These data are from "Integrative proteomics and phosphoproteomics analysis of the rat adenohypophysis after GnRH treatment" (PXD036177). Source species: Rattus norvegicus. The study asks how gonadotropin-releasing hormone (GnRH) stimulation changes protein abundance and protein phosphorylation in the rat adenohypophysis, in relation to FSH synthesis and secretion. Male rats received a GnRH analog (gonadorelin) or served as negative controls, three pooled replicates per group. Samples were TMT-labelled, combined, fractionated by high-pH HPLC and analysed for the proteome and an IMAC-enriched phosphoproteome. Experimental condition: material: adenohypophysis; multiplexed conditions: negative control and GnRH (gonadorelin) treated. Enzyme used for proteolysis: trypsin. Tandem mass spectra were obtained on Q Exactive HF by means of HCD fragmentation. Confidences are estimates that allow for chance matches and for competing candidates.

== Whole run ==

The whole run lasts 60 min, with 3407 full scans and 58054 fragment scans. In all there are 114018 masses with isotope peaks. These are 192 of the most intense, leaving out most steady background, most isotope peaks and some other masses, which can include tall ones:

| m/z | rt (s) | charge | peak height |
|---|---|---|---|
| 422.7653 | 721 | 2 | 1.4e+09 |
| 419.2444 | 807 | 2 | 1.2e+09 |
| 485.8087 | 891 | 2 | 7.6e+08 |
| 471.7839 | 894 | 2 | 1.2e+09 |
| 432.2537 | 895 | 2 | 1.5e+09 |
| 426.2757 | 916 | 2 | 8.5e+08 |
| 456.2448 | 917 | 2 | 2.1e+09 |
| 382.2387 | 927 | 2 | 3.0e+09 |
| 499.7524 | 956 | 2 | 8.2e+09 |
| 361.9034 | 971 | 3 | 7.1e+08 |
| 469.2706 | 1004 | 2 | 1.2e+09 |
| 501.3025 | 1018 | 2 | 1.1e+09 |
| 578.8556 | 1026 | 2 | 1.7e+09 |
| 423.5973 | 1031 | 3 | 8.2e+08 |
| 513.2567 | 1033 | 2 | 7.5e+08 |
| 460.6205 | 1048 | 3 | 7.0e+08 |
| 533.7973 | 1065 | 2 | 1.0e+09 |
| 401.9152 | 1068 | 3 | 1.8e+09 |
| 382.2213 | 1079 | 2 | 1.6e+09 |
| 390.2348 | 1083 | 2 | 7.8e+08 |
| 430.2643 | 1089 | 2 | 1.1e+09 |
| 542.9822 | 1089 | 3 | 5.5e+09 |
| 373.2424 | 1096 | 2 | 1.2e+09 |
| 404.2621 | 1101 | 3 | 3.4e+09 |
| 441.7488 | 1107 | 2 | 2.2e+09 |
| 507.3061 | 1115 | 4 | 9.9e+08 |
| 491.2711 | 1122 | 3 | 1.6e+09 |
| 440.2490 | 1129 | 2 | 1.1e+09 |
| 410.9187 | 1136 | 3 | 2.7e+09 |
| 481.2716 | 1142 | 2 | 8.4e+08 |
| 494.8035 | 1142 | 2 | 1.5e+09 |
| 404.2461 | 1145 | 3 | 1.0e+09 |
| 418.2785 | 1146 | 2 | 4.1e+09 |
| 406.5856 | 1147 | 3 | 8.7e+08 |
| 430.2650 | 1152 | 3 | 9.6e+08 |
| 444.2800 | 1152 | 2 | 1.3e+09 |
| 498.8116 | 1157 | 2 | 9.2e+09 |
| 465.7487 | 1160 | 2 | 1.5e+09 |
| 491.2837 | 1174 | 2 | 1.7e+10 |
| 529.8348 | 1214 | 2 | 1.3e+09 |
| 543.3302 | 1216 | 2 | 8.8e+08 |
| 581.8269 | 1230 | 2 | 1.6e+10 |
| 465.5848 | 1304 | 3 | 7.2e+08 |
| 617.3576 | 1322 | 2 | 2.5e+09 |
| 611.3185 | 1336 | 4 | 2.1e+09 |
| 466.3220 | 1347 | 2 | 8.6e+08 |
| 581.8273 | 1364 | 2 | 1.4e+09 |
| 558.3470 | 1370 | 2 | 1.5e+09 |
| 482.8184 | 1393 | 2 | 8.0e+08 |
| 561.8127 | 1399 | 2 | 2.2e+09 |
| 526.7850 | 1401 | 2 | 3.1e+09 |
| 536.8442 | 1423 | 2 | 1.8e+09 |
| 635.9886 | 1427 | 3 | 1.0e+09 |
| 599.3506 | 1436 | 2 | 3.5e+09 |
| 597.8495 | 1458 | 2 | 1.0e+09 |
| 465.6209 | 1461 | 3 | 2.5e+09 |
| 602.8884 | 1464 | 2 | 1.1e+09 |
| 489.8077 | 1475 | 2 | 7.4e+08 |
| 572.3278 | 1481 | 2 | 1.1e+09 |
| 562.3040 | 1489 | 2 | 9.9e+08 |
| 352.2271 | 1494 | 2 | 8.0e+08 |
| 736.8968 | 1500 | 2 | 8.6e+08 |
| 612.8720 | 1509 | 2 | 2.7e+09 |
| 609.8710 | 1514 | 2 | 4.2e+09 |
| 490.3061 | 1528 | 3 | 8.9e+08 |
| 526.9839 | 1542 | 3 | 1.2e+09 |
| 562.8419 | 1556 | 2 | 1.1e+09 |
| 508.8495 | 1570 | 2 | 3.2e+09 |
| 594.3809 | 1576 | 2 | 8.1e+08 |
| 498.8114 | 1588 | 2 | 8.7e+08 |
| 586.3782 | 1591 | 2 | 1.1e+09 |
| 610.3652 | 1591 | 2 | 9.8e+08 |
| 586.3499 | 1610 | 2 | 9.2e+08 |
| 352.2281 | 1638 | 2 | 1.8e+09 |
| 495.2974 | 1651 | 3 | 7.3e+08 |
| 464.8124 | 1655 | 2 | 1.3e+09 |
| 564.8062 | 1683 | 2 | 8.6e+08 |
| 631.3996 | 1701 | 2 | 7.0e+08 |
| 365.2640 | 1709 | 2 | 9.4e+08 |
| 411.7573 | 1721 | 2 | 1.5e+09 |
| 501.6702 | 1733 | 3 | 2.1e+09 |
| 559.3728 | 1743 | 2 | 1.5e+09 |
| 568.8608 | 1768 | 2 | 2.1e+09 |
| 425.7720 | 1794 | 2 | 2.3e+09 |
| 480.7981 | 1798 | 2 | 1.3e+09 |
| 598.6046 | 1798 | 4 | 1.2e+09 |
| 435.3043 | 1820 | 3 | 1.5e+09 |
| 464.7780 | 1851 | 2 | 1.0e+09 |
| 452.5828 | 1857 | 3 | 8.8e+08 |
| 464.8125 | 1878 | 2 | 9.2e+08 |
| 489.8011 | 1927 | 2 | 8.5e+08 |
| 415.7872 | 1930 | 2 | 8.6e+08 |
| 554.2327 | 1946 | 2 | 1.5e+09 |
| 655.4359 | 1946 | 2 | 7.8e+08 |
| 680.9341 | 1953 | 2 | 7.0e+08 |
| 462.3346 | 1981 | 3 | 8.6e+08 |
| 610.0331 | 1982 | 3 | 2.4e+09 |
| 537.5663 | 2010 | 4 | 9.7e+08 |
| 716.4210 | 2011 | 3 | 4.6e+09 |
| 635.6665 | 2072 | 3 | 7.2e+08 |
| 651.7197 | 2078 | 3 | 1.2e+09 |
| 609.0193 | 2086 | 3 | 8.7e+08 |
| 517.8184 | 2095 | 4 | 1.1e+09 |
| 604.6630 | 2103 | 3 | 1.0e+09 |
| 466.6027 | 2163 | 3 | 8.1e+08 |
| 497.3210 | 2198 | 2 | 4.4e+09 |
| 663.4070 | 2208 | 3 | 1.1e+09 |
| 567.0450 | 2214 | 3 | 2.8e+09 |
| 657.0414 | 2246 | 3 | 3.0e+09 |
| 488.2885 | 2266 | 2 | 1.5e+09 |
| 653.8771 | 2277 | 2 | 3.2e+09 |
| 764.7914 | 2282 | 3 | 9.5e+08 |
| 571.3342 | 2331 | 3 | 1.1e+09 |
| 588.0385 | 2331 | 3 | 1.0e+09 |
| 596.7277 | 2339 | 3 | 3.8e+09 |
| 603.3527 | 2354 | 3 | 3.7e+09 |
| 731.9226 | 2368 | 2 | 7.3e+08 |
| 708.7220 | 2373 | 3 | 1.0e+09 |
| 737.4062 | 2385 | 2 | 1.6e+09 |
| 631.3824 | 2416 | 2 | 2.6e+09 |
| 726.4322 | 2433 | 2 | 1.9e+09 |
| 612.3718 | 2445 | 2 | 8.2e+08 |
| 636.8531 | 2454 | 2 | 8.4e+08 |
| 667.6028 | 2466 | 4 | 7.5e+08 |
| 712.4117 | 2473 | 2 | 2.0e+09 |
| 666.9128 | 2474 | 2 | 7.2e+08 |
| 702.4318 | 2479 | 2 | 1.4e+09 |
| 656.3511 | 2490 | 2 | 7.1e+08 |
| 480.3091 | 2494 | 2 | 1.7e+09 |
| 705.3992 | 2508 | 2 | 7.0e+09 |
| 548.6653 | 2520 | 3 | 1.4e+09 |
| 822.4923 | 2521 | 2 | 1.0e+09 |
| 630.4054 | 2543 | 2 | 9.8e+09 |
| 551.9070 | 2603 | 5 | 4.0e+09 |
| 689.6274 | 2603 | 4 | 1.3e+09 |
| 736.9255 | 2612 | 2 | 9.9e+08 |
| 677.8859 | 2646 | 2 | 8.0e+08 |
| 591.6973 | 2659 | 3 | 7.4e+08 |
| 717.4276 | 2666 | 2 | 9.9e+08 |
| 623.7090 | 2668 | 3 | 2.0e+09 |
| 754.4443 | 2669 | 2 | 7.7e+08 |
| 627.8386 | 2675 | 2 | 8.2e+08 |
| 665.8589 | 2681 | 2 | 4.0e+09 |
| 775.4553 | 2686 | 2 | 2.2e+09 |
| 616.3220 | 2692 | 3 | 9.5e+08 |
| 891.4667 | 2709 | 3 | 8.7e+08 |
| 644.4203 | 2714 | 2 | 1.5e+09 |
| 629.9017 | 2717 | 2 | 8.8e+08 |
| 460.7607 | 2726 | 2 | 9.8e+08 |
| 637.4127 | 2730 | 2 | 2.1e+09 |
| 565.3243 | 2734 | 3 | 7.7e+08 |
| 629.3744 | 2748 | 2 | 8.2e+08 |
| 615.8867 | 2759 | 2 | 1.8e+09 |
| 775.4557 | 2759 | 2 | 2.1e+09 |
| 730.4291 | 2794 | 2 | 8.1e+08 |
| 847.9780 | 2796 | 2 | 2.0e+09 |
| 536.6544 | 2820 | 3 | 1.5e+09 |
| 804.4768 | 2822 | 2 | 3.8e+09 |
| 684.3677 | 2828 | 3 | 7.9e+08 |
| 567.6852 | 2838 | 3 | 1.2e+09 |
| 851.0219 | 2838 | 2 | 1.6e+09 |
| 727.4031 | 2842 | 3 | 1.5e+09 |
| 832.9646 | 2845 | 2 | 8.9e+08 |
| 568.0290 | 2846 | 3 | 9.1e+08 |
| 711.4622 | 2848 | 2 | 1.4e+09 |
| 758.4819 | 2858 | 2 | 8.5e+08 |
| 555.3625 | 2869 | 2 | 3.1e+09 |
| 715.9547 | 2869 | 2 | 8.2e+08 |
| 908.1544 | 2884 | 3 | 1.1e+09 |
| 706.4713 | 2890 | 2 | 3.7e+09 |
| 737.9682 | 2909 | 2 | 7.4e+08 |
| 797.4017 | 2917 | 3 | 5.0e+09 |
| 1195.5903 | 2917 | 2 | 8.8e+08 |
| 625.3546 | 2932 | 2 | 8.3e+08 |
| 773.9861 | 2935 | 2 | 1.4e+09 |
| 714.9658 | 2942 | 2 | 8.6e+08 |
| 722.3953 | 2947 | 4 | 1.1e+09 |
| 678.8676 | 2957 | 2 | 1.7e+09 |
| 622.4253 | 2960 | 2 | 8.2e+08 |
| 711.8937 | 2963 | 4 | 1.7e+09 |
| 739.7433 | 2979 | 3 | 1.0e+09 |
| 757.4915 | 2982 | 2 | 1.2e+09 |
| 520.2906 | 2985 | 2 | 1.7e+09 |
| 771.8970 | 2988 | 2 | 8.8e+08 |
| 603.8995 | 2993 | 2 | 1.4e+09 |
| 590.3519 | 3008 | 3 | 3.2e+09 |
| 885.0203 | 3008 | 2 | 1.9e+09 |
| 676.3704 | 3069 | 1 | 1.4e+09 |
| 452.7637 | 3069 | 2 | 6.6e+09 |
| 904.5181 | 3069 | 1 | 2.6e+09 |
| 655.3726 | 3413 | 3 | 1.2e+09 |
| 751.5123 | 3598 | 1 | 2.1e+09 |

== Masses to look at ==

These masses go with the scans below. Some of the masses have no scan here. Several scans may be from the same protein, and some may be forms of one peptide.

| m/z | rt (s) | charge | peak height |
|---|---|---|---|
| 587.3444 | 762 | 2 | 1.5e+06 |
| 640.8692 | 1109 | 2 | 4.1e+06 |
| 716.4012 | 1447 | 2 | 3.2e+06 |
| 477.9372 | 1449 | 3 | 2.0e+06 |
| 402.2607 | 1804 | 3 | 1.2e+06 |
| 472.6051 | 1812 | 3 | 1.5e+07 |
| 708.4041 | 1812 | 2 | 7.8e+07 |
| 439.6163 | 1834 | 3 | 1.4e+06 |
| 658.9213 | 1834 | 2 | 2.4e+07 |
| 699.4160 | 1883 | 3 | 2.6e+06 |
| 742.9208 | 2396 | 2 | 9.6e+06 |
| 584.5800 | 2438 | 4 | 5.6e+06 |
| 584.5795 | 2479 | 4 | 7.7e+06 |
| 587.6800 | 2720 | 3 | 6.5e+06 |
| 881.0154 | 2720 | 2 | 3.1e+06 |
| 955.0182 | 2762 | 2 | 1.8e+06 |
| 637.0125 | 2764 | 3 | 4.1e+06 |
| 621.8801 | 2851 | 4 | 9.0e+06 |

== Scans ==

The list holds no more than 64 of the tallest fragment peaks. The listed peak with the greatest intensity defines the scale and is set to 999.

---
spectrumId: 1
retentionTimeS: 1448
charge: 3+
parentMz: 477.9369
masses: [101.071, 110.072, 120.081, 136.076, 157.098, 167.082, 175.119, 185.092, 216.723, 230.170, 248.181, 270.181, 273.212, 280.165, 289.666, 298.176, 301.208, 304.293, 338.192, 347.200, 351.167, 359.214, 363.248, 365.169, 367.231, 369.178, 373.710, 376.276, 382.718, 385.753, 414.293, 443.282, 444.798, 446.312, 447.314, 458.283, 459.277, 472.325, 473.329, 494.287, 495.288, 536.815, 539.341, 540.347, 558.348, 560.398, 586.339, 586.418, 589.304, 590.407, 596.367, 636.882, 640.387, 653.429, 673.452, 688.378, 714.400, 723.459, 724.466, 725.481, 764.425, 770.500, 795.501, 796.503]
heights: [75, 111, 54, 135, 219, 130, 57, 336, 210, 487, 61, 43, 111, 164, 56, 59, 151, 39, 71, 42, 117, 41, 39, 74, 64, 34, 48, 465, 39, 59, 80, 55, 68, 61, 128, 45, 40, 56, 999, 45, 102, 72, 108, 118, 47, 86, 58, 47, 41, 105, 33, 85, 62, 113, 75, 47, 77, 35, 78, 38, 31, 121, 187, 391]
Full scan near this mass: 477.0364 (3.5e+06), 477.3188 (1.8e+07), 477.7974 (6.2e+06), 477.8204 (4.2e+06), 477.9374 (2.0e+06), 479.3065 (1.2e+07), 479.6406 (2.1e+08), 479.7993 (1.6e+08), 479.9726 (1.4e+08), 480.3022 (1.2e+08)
Fragment assignments:
230.170  cleaved tag
376.276  y(1)
301.208  b(1)
136.076  Y immonium
273.212  a(1)
640.387  y(3)
558.348  b(4)
459.277  b(3)
Putative peptide: [TMT6plex]-AGTVSM[Oxidation]YTK[TMT6plex]
Estimated probability: 90%

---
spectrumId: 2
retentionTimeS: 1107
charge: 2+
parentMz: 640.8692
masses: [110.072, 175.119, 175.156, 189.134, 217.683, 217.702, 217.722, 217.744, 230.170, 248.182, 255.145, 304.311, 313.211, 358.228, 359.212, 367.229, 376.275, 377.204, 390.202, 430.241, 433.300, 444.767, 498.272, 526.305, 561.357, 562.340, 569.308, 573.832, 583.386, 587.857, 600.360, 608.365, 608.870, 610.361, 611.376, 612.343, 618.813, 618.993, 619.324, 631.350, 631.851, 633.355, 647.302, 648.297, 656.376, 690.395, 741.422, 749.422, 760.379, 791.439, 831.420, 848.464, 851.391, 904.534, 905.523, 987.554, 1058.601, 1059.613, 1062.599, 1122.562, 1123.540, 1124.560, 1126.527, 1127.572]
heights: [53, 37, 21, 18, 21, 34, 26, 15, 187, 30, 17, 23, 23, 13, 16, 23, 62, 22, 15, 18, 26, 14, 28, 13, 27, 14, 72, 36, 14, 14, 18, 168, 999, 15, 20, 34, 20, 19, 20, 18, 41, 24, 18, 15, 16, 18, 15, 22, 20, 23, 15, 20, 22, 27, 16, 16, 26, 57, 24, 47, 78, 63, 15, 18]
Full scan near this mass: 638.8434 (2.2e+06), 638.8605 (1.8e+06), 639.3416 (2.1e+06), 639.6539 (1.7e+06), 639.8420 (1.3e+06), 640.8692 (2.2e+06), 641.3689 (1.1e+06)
Fragment assignments:
608.870  precursor-CH4SO²⁺
230.170  cleaved tag
376.275  y(1)
631.851  precursor-H2O²⁺
561.357  y(3)
904.534  y(6)
433.300  y(2)
791.439  y(5)
377.204  b(1)
690.395  y(4)
656.376  b(4)-CH4SO
831.420  b(5)-NH3
Putative peptide: [TMT6plex]-M[Oxidation]LTEQGK[TMT6plex]
Estimated probability: 90%

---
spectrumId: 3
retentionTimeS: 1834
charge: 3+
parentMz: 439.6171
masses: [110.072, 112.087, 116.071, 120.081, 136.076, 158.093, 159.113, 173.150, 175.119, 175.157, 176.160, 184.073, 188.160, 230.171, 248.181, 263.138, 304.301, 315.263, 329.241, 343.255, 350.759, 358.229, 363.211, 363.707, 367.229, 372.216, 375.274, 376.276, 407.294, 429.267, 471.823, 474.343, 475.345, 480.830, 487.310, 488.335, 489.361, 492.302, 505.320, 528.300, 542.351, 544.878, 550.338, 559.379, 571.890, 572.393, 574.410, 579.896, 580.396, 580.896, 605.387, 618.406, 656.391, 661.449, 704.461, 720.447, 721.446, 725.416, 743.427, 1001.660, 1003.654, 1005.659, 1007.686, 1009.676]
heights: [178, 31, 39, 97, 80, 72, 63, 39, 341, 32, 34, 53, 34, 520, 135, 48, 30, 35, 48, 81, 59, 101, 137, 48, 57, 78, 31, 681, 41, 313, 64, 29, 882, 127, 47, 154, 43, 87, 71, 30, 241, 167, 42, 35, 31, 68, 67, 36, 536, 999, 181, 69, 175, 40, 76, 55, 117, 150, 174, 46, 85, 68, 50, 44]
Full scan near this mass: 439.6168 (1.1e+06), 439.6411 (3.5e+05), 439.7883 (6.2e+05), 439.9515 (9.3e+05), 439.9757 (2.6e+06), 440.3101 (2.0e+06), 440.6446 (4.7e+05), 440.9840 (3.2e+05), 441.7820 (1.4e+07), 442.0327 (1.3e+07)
Fragment assignments:
475.345  y(2)
376.276  y(1)
230.171  cleaved tag
429.267  b(2)
542.351  b(3)
656.391  b(4)
743.427  b(5)
725.416  b(5)-H2O
358.229  b(1)
574.410  y(3)
661.449  y(4)
Putative peptide: [TMT6plex]-QALNSVVK[TMT6plex]
Estimated probability: 99%

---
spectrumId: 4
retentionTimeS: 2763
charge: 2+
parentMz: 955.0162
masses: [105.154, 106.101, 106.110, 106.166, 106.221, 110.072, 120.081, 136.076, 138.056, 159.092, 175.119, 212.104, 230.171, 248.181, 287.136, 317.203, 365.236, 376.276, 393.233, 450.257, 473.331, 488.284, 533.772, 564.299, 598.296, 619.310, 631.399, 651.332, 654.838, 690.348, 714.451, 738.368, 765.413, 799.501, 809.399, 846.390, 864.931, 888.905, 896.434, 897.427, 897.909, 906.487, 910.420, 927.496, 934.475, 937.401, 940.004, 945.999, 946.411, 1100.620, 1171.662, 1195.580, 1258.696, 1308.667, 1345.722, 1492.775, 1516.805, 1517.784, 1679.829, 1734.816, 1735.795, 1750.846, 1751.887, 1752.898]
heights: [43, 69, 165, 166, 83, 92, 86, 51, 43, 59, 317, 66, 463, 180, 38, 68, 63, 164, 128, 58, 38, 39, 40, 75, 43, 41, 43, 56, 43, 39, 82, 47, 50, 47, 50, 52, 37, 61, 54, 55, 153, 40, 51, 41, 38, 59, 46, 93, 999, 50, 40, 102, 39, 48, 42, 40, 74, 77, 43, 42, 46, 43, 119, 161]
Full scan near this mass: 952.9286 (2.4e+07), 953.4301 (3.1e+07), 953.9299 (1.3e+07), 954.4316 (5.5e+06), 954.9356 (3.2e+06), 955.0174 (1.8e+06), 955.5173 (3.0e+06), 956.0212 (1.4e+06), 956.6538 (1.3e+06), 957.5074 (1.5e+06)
Fragment assignments:
230.171  cleaved tag
175.119  y(1)
393.233  b(1)
1195.580  b(10)
945.999  precursor-H2O²⁺
714.451  y(6)
564.299  b(3)
1516.805  y(15)
365.236  a(1)
450.257  b(2)
651.332  b(4)
896.434  b(7)
136.076  Y immonium
809.399  b(6)
1100.620  y(10)
1308.667  b(11)
738.368  b(5)
1345.722  y(13)
1171.662  y(11)
1492.775  b(13)
1258.696  y(12)
488.284  y(4)
287.136  y(2)-NH3
Putative peptide: [TMT6plex]-YGNSSASGIEILAIER
Estimated probability: 99%

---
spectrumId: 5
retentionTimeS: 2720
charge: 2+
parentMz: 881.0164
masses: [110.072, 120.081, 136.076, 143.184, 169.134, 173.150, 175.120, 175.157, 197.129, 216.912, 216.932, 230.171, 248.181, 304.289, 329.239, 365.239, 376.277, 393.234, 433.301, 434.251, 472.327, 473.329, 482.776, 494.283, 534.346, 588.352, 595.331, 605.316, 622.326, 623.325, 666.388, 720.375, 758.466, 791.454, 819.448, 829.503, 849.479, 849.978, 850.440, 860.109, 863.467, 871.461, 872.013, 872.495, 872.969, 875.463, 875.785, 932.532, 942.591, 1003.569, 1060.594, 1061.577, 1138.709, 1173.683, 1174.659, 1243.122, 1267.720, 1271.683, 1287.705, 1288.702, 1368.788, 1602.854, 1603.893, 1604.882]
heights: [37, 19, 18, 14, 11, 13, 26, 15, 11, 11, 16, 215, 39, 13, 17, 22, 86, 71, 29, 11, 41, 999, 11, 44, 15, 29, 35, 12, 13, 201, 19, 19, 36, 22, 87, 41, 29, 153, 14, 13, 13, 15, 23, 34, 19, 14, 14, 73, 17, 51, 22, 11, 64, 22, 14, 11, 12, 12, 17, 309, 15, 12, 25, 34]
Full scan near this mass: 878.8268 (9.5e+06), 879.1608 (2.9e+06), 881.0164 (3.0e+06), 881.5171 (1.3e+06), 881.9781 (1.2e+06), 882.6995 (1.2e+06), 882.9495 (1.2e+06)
Fragment assignments:
473.329  y(2)
1288.702  b(10)
230.171  cleaved tag
623.325  b(3)
819.448  b(5)
376.277  y(1)
932.532  b(6)
393.234  b(1)
1138.709  y(9)
1003.569  b(7)
494.283  b(2)
829.503  y(6)
758.466  y(5)
595.331  a(3)
872.495  precursor-NH3²⁺
588.352  y(3)
872.013  precursor-H2O²⁺
1060.594  b(8)
1173.683  b(9)
791.454  a(5)
365.239  a(1)
720.375  b(4)
136.076  Y immonium
942.591  y(7)
1368.788  y(11)
605.316  b(3)-H2O
169.134  int. PV-CO
197.129  int. PV
Putative peptide: [TMT6plex]-YTEPVIAGLDPK[TMT6plex]
Estimated probability: 99%

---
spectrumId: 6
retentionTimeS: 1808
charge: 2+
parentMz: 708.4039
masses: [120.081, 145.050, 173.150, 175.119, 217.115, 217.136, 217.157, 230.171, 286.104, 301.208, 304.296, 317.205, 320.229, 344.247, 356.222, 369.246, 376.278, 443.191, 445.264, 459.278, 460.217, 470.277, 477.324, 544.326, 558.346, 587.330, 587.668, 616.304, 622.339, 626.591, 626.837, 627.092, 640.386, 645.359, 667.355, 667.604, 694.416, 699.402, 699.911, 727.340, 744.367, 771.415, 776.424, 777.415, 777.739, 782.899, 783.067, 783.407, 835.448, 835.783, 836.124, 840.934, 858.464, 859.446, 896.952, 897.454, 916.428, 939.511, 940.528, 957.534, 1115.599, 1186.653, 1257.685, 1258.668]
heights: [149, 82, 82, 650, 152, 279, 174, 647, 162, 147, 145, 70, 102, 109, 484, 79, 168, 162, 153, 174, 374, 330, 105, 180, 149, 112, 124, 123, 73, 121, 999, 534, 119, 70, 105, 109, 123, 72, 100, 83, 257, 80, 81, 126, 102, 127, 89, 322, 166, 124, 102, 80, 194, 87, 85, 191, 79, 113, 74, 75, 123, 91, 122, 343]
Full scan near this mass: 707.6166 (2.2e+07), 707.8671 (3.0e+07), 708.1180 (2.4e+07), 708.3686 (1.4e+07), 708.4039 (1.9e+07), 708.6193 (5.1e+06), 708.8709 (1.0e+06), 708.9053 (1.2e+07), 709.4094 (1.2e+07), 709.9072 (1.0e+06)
Against scan 1, this peptide measures about 16.00 Da lighter. Recurring here: that scan's b(1), b(3), b(4), y(1) and y(3).
Fragment assignments:
230.171  cleaved tag
858.464  y(5)
459.278  b(3)
376.278  y(1)
558.346  b(4)
301.208  b(1)
1115.599  y(8)
640.386  y(3)
939.511  y(6)-H2O
477.324  y(2)
776.424  b(6)
957.534  y(6)
699.402  precursor-H2O²⁺
Putative peptide: [TMT6plex]-AGTVSMYTK[TMT6plex]
Estimated probability: 90%

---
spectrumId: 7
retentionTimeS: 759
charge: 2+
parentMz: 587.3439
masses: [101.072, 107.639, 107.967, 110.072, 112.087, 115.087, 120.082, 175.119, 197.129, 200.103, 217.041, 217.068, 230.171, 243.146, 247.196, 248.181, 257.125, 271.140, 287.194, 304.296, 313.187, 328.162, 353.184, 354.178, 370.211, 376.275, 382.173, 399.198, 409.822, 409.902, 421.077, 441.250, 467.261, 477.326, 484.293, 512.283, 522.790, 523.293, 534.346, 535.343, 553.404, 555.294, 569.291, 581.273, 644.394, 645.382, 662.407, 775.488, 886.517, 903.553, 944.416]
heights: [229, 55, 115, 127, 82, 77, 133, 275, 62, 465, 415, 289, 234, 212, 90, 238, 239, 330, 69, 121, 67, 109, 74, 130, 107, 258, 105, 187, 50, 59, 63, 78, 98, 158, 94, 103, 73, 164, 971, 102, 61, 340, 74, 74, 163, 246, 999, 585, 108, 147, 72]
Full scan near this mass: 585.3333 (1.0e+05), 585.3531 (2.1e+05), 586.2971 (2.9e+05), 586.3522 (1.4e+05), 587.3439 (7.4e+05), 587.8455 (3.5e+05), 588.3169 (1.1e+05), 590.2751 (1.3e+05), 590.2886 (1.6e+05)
Fragment assignments:
662.407  y(4)
534.346  y(3)
775.488  y(5)
200.103  b(3)
271.140  b(4)
376.275  y(1)
645.382  y(4)-NH3
257.125  int. GAQ
230.171  cleaved tag
101.072  Q immonium
243.146  a(4)
399.198  b(5)
644.394  y(4)-H2O
477.326  y(2)
903.553  y(6)
328.162  int. AGAQ
886.517  y(6)-NH3
370.211  int. QIQ
382.173  b(5)-NH3
512.283  b(6)
115.087  a(2)
313.187  int. AQI
Putative peptide: AAGAQIQGTK[TMT6plex]
Estimated probability: 99%

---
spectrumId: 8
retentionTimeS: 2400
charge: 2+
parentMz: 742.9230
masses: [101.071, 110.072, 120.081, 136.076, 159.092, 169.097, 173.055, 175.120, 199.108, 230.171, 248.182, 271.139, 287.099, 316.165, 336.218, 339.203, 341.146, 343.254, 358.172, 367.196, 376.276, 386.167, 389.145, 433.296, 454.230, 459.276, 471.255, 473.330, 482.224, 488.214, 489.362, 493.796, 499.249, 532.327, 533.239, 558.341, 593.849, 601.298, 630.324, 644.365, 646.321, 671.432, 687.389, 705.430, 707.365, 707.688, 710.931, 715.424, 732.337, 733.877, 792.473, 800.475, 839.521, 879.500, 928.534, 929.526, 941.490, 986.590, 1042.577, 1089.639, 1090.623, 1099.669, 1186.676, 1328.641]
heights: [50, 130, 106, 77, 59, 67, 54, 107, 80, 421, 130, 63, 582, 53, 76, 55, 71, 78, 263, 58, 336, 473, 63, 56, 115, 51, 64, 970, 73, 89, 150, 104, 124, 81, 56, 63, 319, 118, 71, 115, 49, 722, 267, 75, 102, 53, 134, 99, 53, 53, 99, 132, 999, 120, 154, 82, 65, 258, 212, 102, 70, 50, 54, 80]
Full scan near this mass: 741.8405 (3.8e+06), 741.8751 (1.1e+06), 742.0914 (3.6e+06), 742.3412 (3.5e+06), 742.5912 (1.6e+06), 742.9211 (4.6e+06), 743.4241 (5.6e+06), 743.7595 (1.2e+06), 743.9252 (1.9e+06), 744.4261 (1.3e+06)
Fragment assignments:
839.521  y(6)
473.330  y(2)
671.432  y(4)
287.099  b(3)
386.167  b(4)
230.171  cleaved tag
376.276  y(1)
358.172  a(4)
986.590  y(7)
499.249  b(5)
120.081  F immonium
493.796  y(7)²⁺
199.108  int. PT
482.224  b(5)-NH3
169.097  int. PA
471.255  a(5)
271.139  int. GNV
367.196  int. PAPT
173.055  b(2)
316.165  int. FPA
1099.669  y(8)
646.321  b(6)
Putative peptide: DGNVIFPAPTPK[TMT6plex]
Estimated probability: 99%

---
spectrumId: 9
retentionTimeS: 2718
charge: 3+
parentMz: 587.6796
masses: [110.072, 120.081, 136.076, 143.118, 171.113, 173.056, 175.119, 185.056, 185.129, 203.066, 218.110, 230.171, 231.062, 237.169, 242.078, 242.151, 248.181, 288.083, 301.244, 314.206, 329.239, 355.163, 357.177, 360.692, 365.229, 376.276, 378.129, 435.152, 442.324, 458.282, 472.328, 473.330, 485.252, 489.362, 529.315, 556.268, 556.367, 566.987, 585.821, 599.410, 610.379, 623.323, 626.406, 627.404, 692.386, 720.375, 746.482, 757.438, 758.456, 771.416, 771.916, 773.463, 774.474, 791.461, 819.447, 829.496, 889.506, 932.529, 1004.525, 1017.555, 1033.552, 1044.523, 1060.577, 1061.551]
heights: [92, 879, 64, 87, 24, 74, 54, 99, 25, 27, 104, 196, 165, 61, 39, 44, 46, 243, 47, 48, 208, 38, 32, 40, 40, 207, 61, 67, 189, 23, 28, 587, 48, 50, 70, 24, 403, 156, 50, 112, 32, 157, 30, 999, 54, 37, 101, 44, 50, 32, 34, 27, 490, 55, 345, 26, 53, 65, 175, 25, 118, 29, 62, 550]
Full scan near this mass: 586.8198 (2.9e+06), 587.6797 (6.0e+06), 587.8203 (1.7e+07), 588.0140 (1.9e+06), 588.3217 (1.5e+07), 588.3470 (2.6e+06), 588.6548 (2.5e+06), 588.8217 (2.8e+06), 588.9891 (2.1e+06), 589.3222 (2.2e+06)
Same neutral mass as scan 5, at another charge and at about the same time. Recurring here: scan 5's b(4), b(5), b(6), b(8), y(1), y(2), y(5) and y(6).
Fragment assignments:
473.330  y(2)
819.447  b(5)
376.276  y(1)
230.171  cleaved tag
623.323  b(3)
932.529  b(6)
136.076  Y immonium
1060.577  b(8)
237.169  y(2)²⁺
692.386  a(4)
758.456  y(5)
720.375  b(4)
829.496  y(6)
Putative peptide: [TMT6plex]-YTEPVIAGLDPK[TMT6plex]
Estimated probability: 99%

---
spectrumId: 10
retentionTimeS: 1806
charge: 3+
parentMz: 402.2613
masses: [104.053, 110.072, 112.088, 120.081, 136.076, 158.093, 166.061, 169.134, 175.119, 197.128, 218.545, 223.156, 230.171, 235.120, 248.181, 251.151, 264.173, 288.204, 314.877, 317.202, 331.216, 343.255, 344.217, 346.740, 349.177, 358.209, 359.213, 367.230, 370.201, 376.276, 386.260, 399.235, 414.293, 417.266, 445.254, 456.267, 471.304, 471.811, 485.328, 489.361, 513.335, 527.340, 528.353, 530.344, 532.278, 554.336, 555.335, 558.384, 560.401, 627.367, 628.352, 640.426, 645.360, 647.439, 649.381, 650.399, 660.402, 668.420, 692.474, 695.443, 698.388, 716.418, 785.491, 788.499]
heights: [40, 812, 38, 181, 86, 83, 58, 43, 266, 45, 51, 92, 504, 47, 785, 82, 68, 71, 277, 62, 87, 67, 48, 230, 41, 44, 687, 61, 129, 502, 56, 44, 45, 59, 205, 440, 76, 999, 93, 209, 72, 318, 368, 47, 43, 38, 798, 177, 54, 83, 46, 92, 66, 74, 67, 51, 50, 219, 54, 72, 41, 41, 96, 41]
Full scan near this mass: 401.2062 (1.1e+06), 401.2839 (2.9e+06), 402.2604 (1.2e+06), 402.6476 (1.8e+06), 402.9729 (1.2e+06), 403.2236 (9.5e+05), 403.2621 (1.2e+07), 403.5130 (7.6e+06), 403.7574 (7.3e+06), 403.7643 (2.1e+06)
Fragment assignments:
230.171  cleaved tag
376.276  y(1)
489.361  y(2)
445.254  b(3)
627.367  b(5)-H2O
647.439  y(4)
317.202  b(1)
417.266  a(3)
560.401  y(3)
716.418  b(6)
Putative peptide: [TMT6plex]-SGAISAIK[TMT6plex]
Estimated probability: 90%

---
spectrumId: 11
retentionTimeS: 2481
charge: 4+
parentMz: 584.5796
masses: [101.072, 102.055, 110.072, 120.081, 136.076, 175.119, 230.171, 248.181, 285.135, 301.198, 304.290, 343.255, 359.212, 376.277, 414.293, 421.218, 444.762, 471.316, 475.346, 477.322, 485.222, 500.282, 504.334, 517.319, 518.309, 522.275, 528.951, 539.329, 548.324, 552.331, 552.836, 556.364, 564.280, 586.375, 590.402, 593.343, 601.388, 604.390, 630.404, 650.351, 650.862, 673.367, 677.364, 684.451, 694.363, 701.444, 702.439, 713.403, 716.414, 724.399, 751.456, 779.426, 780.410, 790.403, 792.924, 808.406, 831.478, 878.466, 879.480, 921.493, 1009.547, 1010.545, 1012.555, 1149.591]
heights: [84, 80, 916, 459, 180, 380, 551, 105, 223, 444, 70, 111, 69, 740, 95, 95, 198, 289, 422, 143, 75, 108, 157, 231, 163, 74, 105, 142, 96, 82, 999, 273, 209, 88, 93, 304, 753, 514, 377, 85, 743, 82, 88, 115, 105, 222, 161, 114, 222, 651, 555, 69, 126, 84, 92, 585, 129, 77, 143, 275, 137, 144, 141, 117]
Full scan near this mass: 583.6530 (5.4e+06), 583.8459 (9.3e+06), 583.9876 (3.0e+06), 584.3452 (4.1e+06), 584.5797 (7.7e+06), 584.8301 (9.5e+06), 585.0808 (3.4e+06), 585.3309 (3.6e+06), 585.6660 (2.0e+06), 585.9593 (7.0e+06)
Fragment assignments:
110.072  H immonium
650.862  b(8)²⁺
376.277  y(1)
724.399  b(9)²⁺
751.456  y(4)
230.171  cleaved tag
604.390  y(3)
120.081  F immonium
475.346  y(2)
593.343  b(7)²⁺
444.762  y(5)²⁺
1009.547  y(13)-NH3²⁺
713.403  b(5)
528.951  b(10)³⁺
414.293  b(2)
792.924  b(10)²⁺
586.375  y(3)-H2O
102.055  E immonium
Putative peptide: [TMT6plex]-AISPDK[TMT6plex]DN[Deamidated]FHFEVK[TMT6plex]
Estimated probability: 98%

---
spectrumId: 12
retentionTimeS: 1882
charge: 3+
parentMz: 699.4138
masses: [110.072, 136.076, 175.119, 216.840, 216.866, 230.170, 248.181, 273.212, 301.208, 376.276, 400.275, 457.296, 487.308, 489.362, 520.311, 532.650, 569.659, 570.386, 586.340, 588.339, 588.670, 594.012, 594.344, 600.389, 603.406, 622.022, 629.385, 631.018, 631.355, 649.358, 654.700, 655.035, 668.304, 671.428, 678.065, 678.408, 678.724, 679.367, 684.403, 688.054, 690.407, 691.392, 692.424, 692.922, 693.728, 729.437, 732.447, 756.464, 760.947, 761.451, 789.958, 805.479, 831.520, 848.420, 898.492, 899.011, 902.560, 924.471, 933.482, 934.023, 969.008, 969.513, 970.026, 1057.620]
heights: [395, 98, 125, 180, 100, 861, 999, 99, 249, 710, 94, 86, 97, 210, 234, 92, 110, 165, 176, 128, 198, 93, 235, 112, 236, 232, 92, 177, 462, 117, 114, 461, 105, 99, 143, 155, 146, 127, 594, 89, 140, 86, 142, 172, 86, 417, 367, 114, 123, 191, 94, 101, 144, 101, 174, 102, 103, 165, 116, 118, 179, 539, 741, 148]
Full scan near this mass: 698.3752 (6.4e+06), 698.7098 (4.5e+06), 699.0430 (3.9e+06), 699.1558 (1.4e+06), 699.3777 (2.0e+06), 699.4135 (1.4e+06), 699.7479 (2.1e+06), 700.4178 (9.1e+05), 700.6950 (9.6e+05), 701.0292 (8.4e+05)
Fragment assignments:
230.170  cleaved tag
376.276  y(1)
684.403  y(12)²⁺
729.437  b(5)
301.208  b(1)
520.311  b(8)²⁺
489.362  y(2)
1057.620  y(9)
600.389  b(4)
273.212  a(1)
487.308  b(3)
Putative peptide: [TMT6plex]-ASVLEPGRPASAGNALK[TMT6plex]
Estimated probability: 90%

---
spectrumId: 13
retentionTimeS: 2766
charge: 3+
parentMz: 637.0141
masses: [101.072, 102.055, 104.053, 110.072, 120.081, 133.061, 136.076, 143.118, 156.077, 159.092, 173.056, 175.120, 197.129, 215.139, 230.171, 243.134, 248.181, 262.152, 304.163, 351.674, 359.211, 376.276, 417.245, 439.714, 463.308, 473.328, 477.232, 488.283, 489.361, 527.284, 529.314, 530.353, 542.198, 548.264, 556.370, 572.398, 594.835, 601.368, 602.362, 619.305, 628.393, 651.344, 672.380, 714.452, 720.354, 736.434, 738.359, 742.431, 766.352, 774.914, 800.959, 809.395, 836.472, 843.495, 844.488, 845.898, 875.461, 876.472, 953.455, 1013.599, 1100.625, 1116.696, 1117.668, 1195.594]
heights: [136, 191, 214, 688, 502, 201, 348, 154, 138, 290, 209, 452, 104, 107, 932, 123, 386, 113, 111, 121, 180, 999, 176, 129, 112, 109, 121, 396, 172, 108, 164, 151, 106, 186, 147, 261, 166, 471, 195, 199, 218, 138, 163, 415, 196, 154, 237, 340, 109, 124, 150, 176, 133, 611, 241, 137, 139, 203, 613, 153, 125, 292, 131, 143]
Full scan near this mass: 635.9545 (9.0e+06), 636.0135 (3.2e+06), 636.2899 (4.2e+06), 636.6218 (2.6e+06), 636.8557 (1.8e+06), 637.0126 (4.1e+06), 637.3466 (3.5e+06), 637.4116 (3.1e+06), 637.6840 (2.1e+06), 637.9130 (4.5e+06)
Same neutral mass as scan 4, at another charge and at about the same time. The peaks in common include that scan's b(5), b(6), b(10), y(1), y(4), y(6) and y(10).
Fragment assignments:
230.171  cleaved tag
953.455  b(8)
843.495  y(7)
601.368  y(5)
175.120  y(1)
714.452  y(6)
488.283  y(4)
136.076  Y immonium
738.359  b(5)
720.354  b(5)-H2O
102.055  E immonium
417.245  y(3)
809.395  b(6)
1013.599  y(9)
1195.594  b(10)
1100.625  y(10)
304.163  y(2)
Putative peptide: [TMT6plex]-YGNSSASGIEILAIER
Estimated probability: 99%

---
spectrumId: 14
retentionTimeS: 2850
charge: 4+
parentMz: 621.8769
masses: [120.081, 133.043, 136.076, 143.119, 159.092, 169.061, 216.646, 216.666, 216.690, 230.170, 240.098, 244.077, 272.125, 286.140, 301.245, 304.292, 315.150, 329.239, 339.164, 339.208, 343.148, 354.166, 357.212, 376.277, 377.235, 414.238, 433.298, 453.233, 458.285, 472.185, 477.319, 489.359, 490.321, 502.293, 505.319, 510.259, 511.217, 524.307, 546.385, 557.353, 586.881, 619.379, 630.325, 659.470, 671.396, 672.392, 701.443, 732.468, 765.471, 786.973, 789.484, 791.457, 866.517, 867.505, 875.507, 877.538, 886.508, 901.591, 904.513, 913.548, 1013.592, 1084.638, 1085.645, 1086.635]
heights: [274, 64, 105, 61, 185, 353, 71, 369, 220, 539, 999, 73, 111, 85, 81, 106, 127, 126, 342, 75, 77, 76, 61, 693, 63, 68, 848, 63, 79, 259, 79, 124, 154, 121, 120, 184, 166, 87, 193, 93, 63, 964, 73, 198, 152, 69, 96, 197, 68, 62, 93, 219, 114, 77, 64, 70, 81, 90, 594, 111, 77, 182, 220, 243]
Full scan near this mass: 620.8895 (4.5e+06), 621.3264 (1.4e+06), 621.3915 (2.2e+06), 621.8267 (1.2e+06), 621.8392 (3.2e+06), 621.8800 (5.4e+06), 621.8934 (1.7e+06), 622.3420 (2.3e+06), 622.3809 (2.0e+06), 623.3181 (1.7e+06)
Fragment assignments:
376.277  y(1)
230.170  cleaved tag
159.092  W immonium
671.396  b(4)
489.359  y(2)
701.443  y(4)
557.353  b(3)
458.285  b(2)
1013.592  b(7)
586.881  y(6)²⁺
786.973  y(9)²⁺
Putative peptide: [TMT6plex]-EVVNIQTWINK[TMT6plex]PDIK[TMT6plex]
Estimated probability: 90%

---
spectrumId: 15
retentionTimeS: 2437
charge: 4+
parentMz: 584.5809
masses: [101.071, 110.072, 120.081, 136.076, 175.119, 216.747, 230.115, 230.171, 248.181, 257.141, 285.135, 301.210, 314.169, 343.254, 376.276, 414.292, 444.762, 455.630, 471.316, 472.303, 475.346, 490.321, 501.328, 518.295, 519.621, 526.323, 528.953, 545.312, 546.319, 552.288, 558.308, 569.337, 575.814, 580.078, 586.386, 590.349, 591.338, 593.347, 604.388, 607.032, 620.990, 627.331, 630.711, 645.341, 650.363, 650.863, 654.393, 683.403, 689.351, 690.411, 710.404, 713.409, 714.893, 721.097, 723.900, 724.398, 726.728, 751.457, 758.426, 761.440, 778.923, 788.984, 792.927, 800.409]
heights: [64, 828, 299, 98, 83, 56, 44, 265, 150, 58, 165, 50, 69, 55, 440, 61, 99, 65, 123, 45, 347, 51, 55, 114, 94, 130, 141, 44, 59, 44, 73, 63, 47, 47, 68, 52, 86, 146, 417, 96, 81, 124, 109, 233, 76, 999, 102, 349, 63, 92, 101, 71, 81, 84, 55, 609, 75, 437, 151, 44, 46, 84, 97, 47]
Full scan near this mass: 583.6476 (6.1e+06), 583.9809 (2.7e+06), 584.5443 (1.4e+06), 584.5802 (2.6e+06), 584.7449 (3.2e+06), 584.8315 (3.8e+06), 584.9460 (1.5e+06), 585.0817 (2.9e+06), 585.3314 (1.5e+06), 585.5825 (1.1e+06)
The same precursor as scan 11. Recurring here: scan 11's b(9)²⁺, b(10)²⁺, b(10)³⁺, y(1), y(2), y(3), y(4) and y(5)²⁺.
Fragment assignments:
650.863  b(8)²⁺
110.072  H immonium
724.398  b(9)²⁺
376.276  y(1)
751.457  y(4)
604.388  y(3)
475.346  y(2)
120.081  F immonium
230.171  cleaved tag
285.135  int. FH
593.347  b(7)²⁺
528.953  b(10)³⁺
518.295  y(6)²⁺
444.762  y(5)²⁺
792.927  b(10)²⁺
620.990  b(12)³⁺
713.409  b(5)
414.292  b(2)
257.141  int. FH-CO
501.328  b(3)
301.210  b(1)
580.078  precursor-H2O⁴⁺
575.814  y(7)²⁺
Putative peptide: [TMT6plex]-AISPDK[TMT6plex]DN[Deamidated]FHFEVK[TMT6plex]
Estimated probability: 99%

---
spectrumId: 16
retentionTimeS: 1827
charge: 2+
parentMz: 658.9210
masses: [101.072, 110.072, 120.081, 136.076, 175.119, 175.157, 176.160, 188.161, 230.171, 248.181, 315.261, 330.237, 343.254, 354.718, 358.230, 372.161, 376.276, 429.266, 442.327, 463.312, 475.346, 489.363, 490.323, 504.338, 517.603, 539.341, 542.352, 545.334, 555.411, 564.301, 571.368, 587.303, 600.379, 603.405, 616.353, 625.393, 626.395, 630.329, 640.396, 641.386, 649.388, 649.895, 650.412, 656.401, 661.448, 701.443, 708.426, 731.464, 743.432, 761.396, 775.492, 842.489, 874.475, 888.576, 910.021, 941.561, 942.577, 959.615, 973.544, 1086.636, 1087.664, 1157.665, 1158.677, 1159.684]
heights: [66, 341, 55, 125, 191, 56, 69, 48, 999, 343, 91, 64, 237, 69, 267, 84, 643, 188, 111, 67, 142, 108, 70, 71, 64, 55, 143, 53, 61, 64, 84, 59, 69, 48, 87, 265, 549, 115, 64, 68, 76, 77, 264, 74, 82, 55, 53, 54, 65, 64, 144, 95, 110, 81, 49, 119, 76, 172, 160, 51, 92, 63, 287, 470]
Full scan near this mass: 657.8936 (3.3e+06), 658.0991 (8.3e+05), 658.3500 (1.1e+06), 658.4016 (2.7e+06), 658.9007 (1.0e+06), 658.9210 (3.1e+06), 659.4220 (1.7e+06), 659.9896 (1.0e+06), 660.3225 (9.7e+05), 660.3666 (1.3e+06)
Same neutral mass as scan 3, in a different charge state and at about the same time. Recurring here: that scan's b(1), b(2), b(3), b(4), b(5), y(1), y(2) and y(4).
Fragment assignments:
230.171  cleaved tag
376.276  y(1)
358.230  b(1)
650.412  precursor-NH3²⁺
429.266  b(2)
959.615  y(7)
775.492  y(5)
542.352  b(3)
475.346  y(2)
941.561  b(7)
842.489  b(6)
661.448  y(4)
888.576  y(6)
942.577  y(7)-NH3
656.401  b(4)
101.072  Q immonium
743.432  b(5)
330.237  a(1)
Putative peptide: [TMT6plex]-QALNSVVK[TMT6plex]
Estimated probability: 99%

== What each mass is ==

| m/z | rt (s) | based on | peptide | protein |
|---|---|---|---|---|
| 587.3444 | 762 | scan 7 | AAGAQIQGTK[TMT6plex] | Nnt |
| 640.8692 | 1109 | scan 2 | [TMT6plex]-M[Oxidation]LTEQGK[TMT6plex] | Nnt |
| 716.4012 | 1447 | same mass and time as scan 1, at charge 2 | [TMT6plex]-AGTVSM[Oxidation]YTK[TMT6plex] | Nnt |
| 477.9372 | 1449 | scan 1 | [TMT6plex]-AGTVSM[Oxidation]YTK[TMT6plex] | Nnt |
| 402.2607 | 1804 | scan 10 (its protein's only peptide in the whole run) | [TMT6plex]-SGAISAIK[TMT6plex] | Nelfe (rests on one peptide) |
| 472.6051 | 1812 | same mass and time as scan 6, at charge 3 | [TMT6plex]-AGTVSMYTK[TMT6plex] | Nnt |
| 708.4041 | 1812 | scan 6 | [TMT6plex]-AGTVSMYTK[TMT6plex] | Nnt |
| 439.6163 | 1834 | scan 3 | [TMT6plex]-QALNSVVK[TMT6plex] | Tbc1d23 |
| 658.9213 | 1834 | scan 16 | [TMT6plex]-QALNSVVK[TMT6plex] | Tbc1d23 |
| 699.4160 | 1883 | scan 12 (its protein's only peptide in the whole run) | [TMT6plex]-ASVLEPGRPASAGNALK[TMT6plex] | Rtn4r (rests on one peptide) |
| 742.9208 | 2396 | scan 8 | DGNVIFPAPTPK[TMT6plex] | Nnt |
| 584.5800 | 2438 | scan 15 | [TMT6plex]-AISPDK[TMT6plex]DN[Deamidated]FHFEVK[TMT6plex] | Nnt |
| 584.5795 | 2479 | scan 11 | [TMT6plex]-AISPDK[TMT6plex]DN[Deamidated]FHFEVK[TMT6plex] | Nnt |
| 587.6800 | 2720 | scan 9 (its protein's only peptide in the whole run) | [TMT6plex]-YTEPVIAGLDPK[TMT6plex] | Psmb3 (rests on one peptide) |
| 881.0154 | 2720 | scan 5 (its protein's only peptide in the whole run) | [TMT6plex]-YTEPVIAGLDPK[TMT6plex] | Psmb3 (rests on one peptide) |
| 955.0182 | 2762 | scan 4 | [TMT6plex]-YGNSSASGIEILAIER | Tbc1d23 |
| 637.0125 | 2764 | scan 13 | [TMT6plex]-YGNSSASGIEILAIER | Tbc1d23 |
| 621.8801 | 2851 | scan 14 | [TMT6plex]-EVVNIQTWINK[TMT6plex]PDIK[TMT6plex] | Tbc1d23 |

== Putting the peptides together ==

- Scans 1, 2, 6, 7, 8, 11 and 15: 5 peptides of proton-translocating NAD(P)(+) transhydrogenase (Nnt, A0A8I6A0P0). These scans cover residues 163-172, 453-466, 486-497, 518-526 and 1005-1011 of its 1141 residues.
- Scans 3, 4, 13, 14 and 16: 3 peptides of TBC1 domain family member 23 (Tbc1d23, D4AAH9). These scans cover residues 577-591, 636-643 and 658-673 of its 699 residues.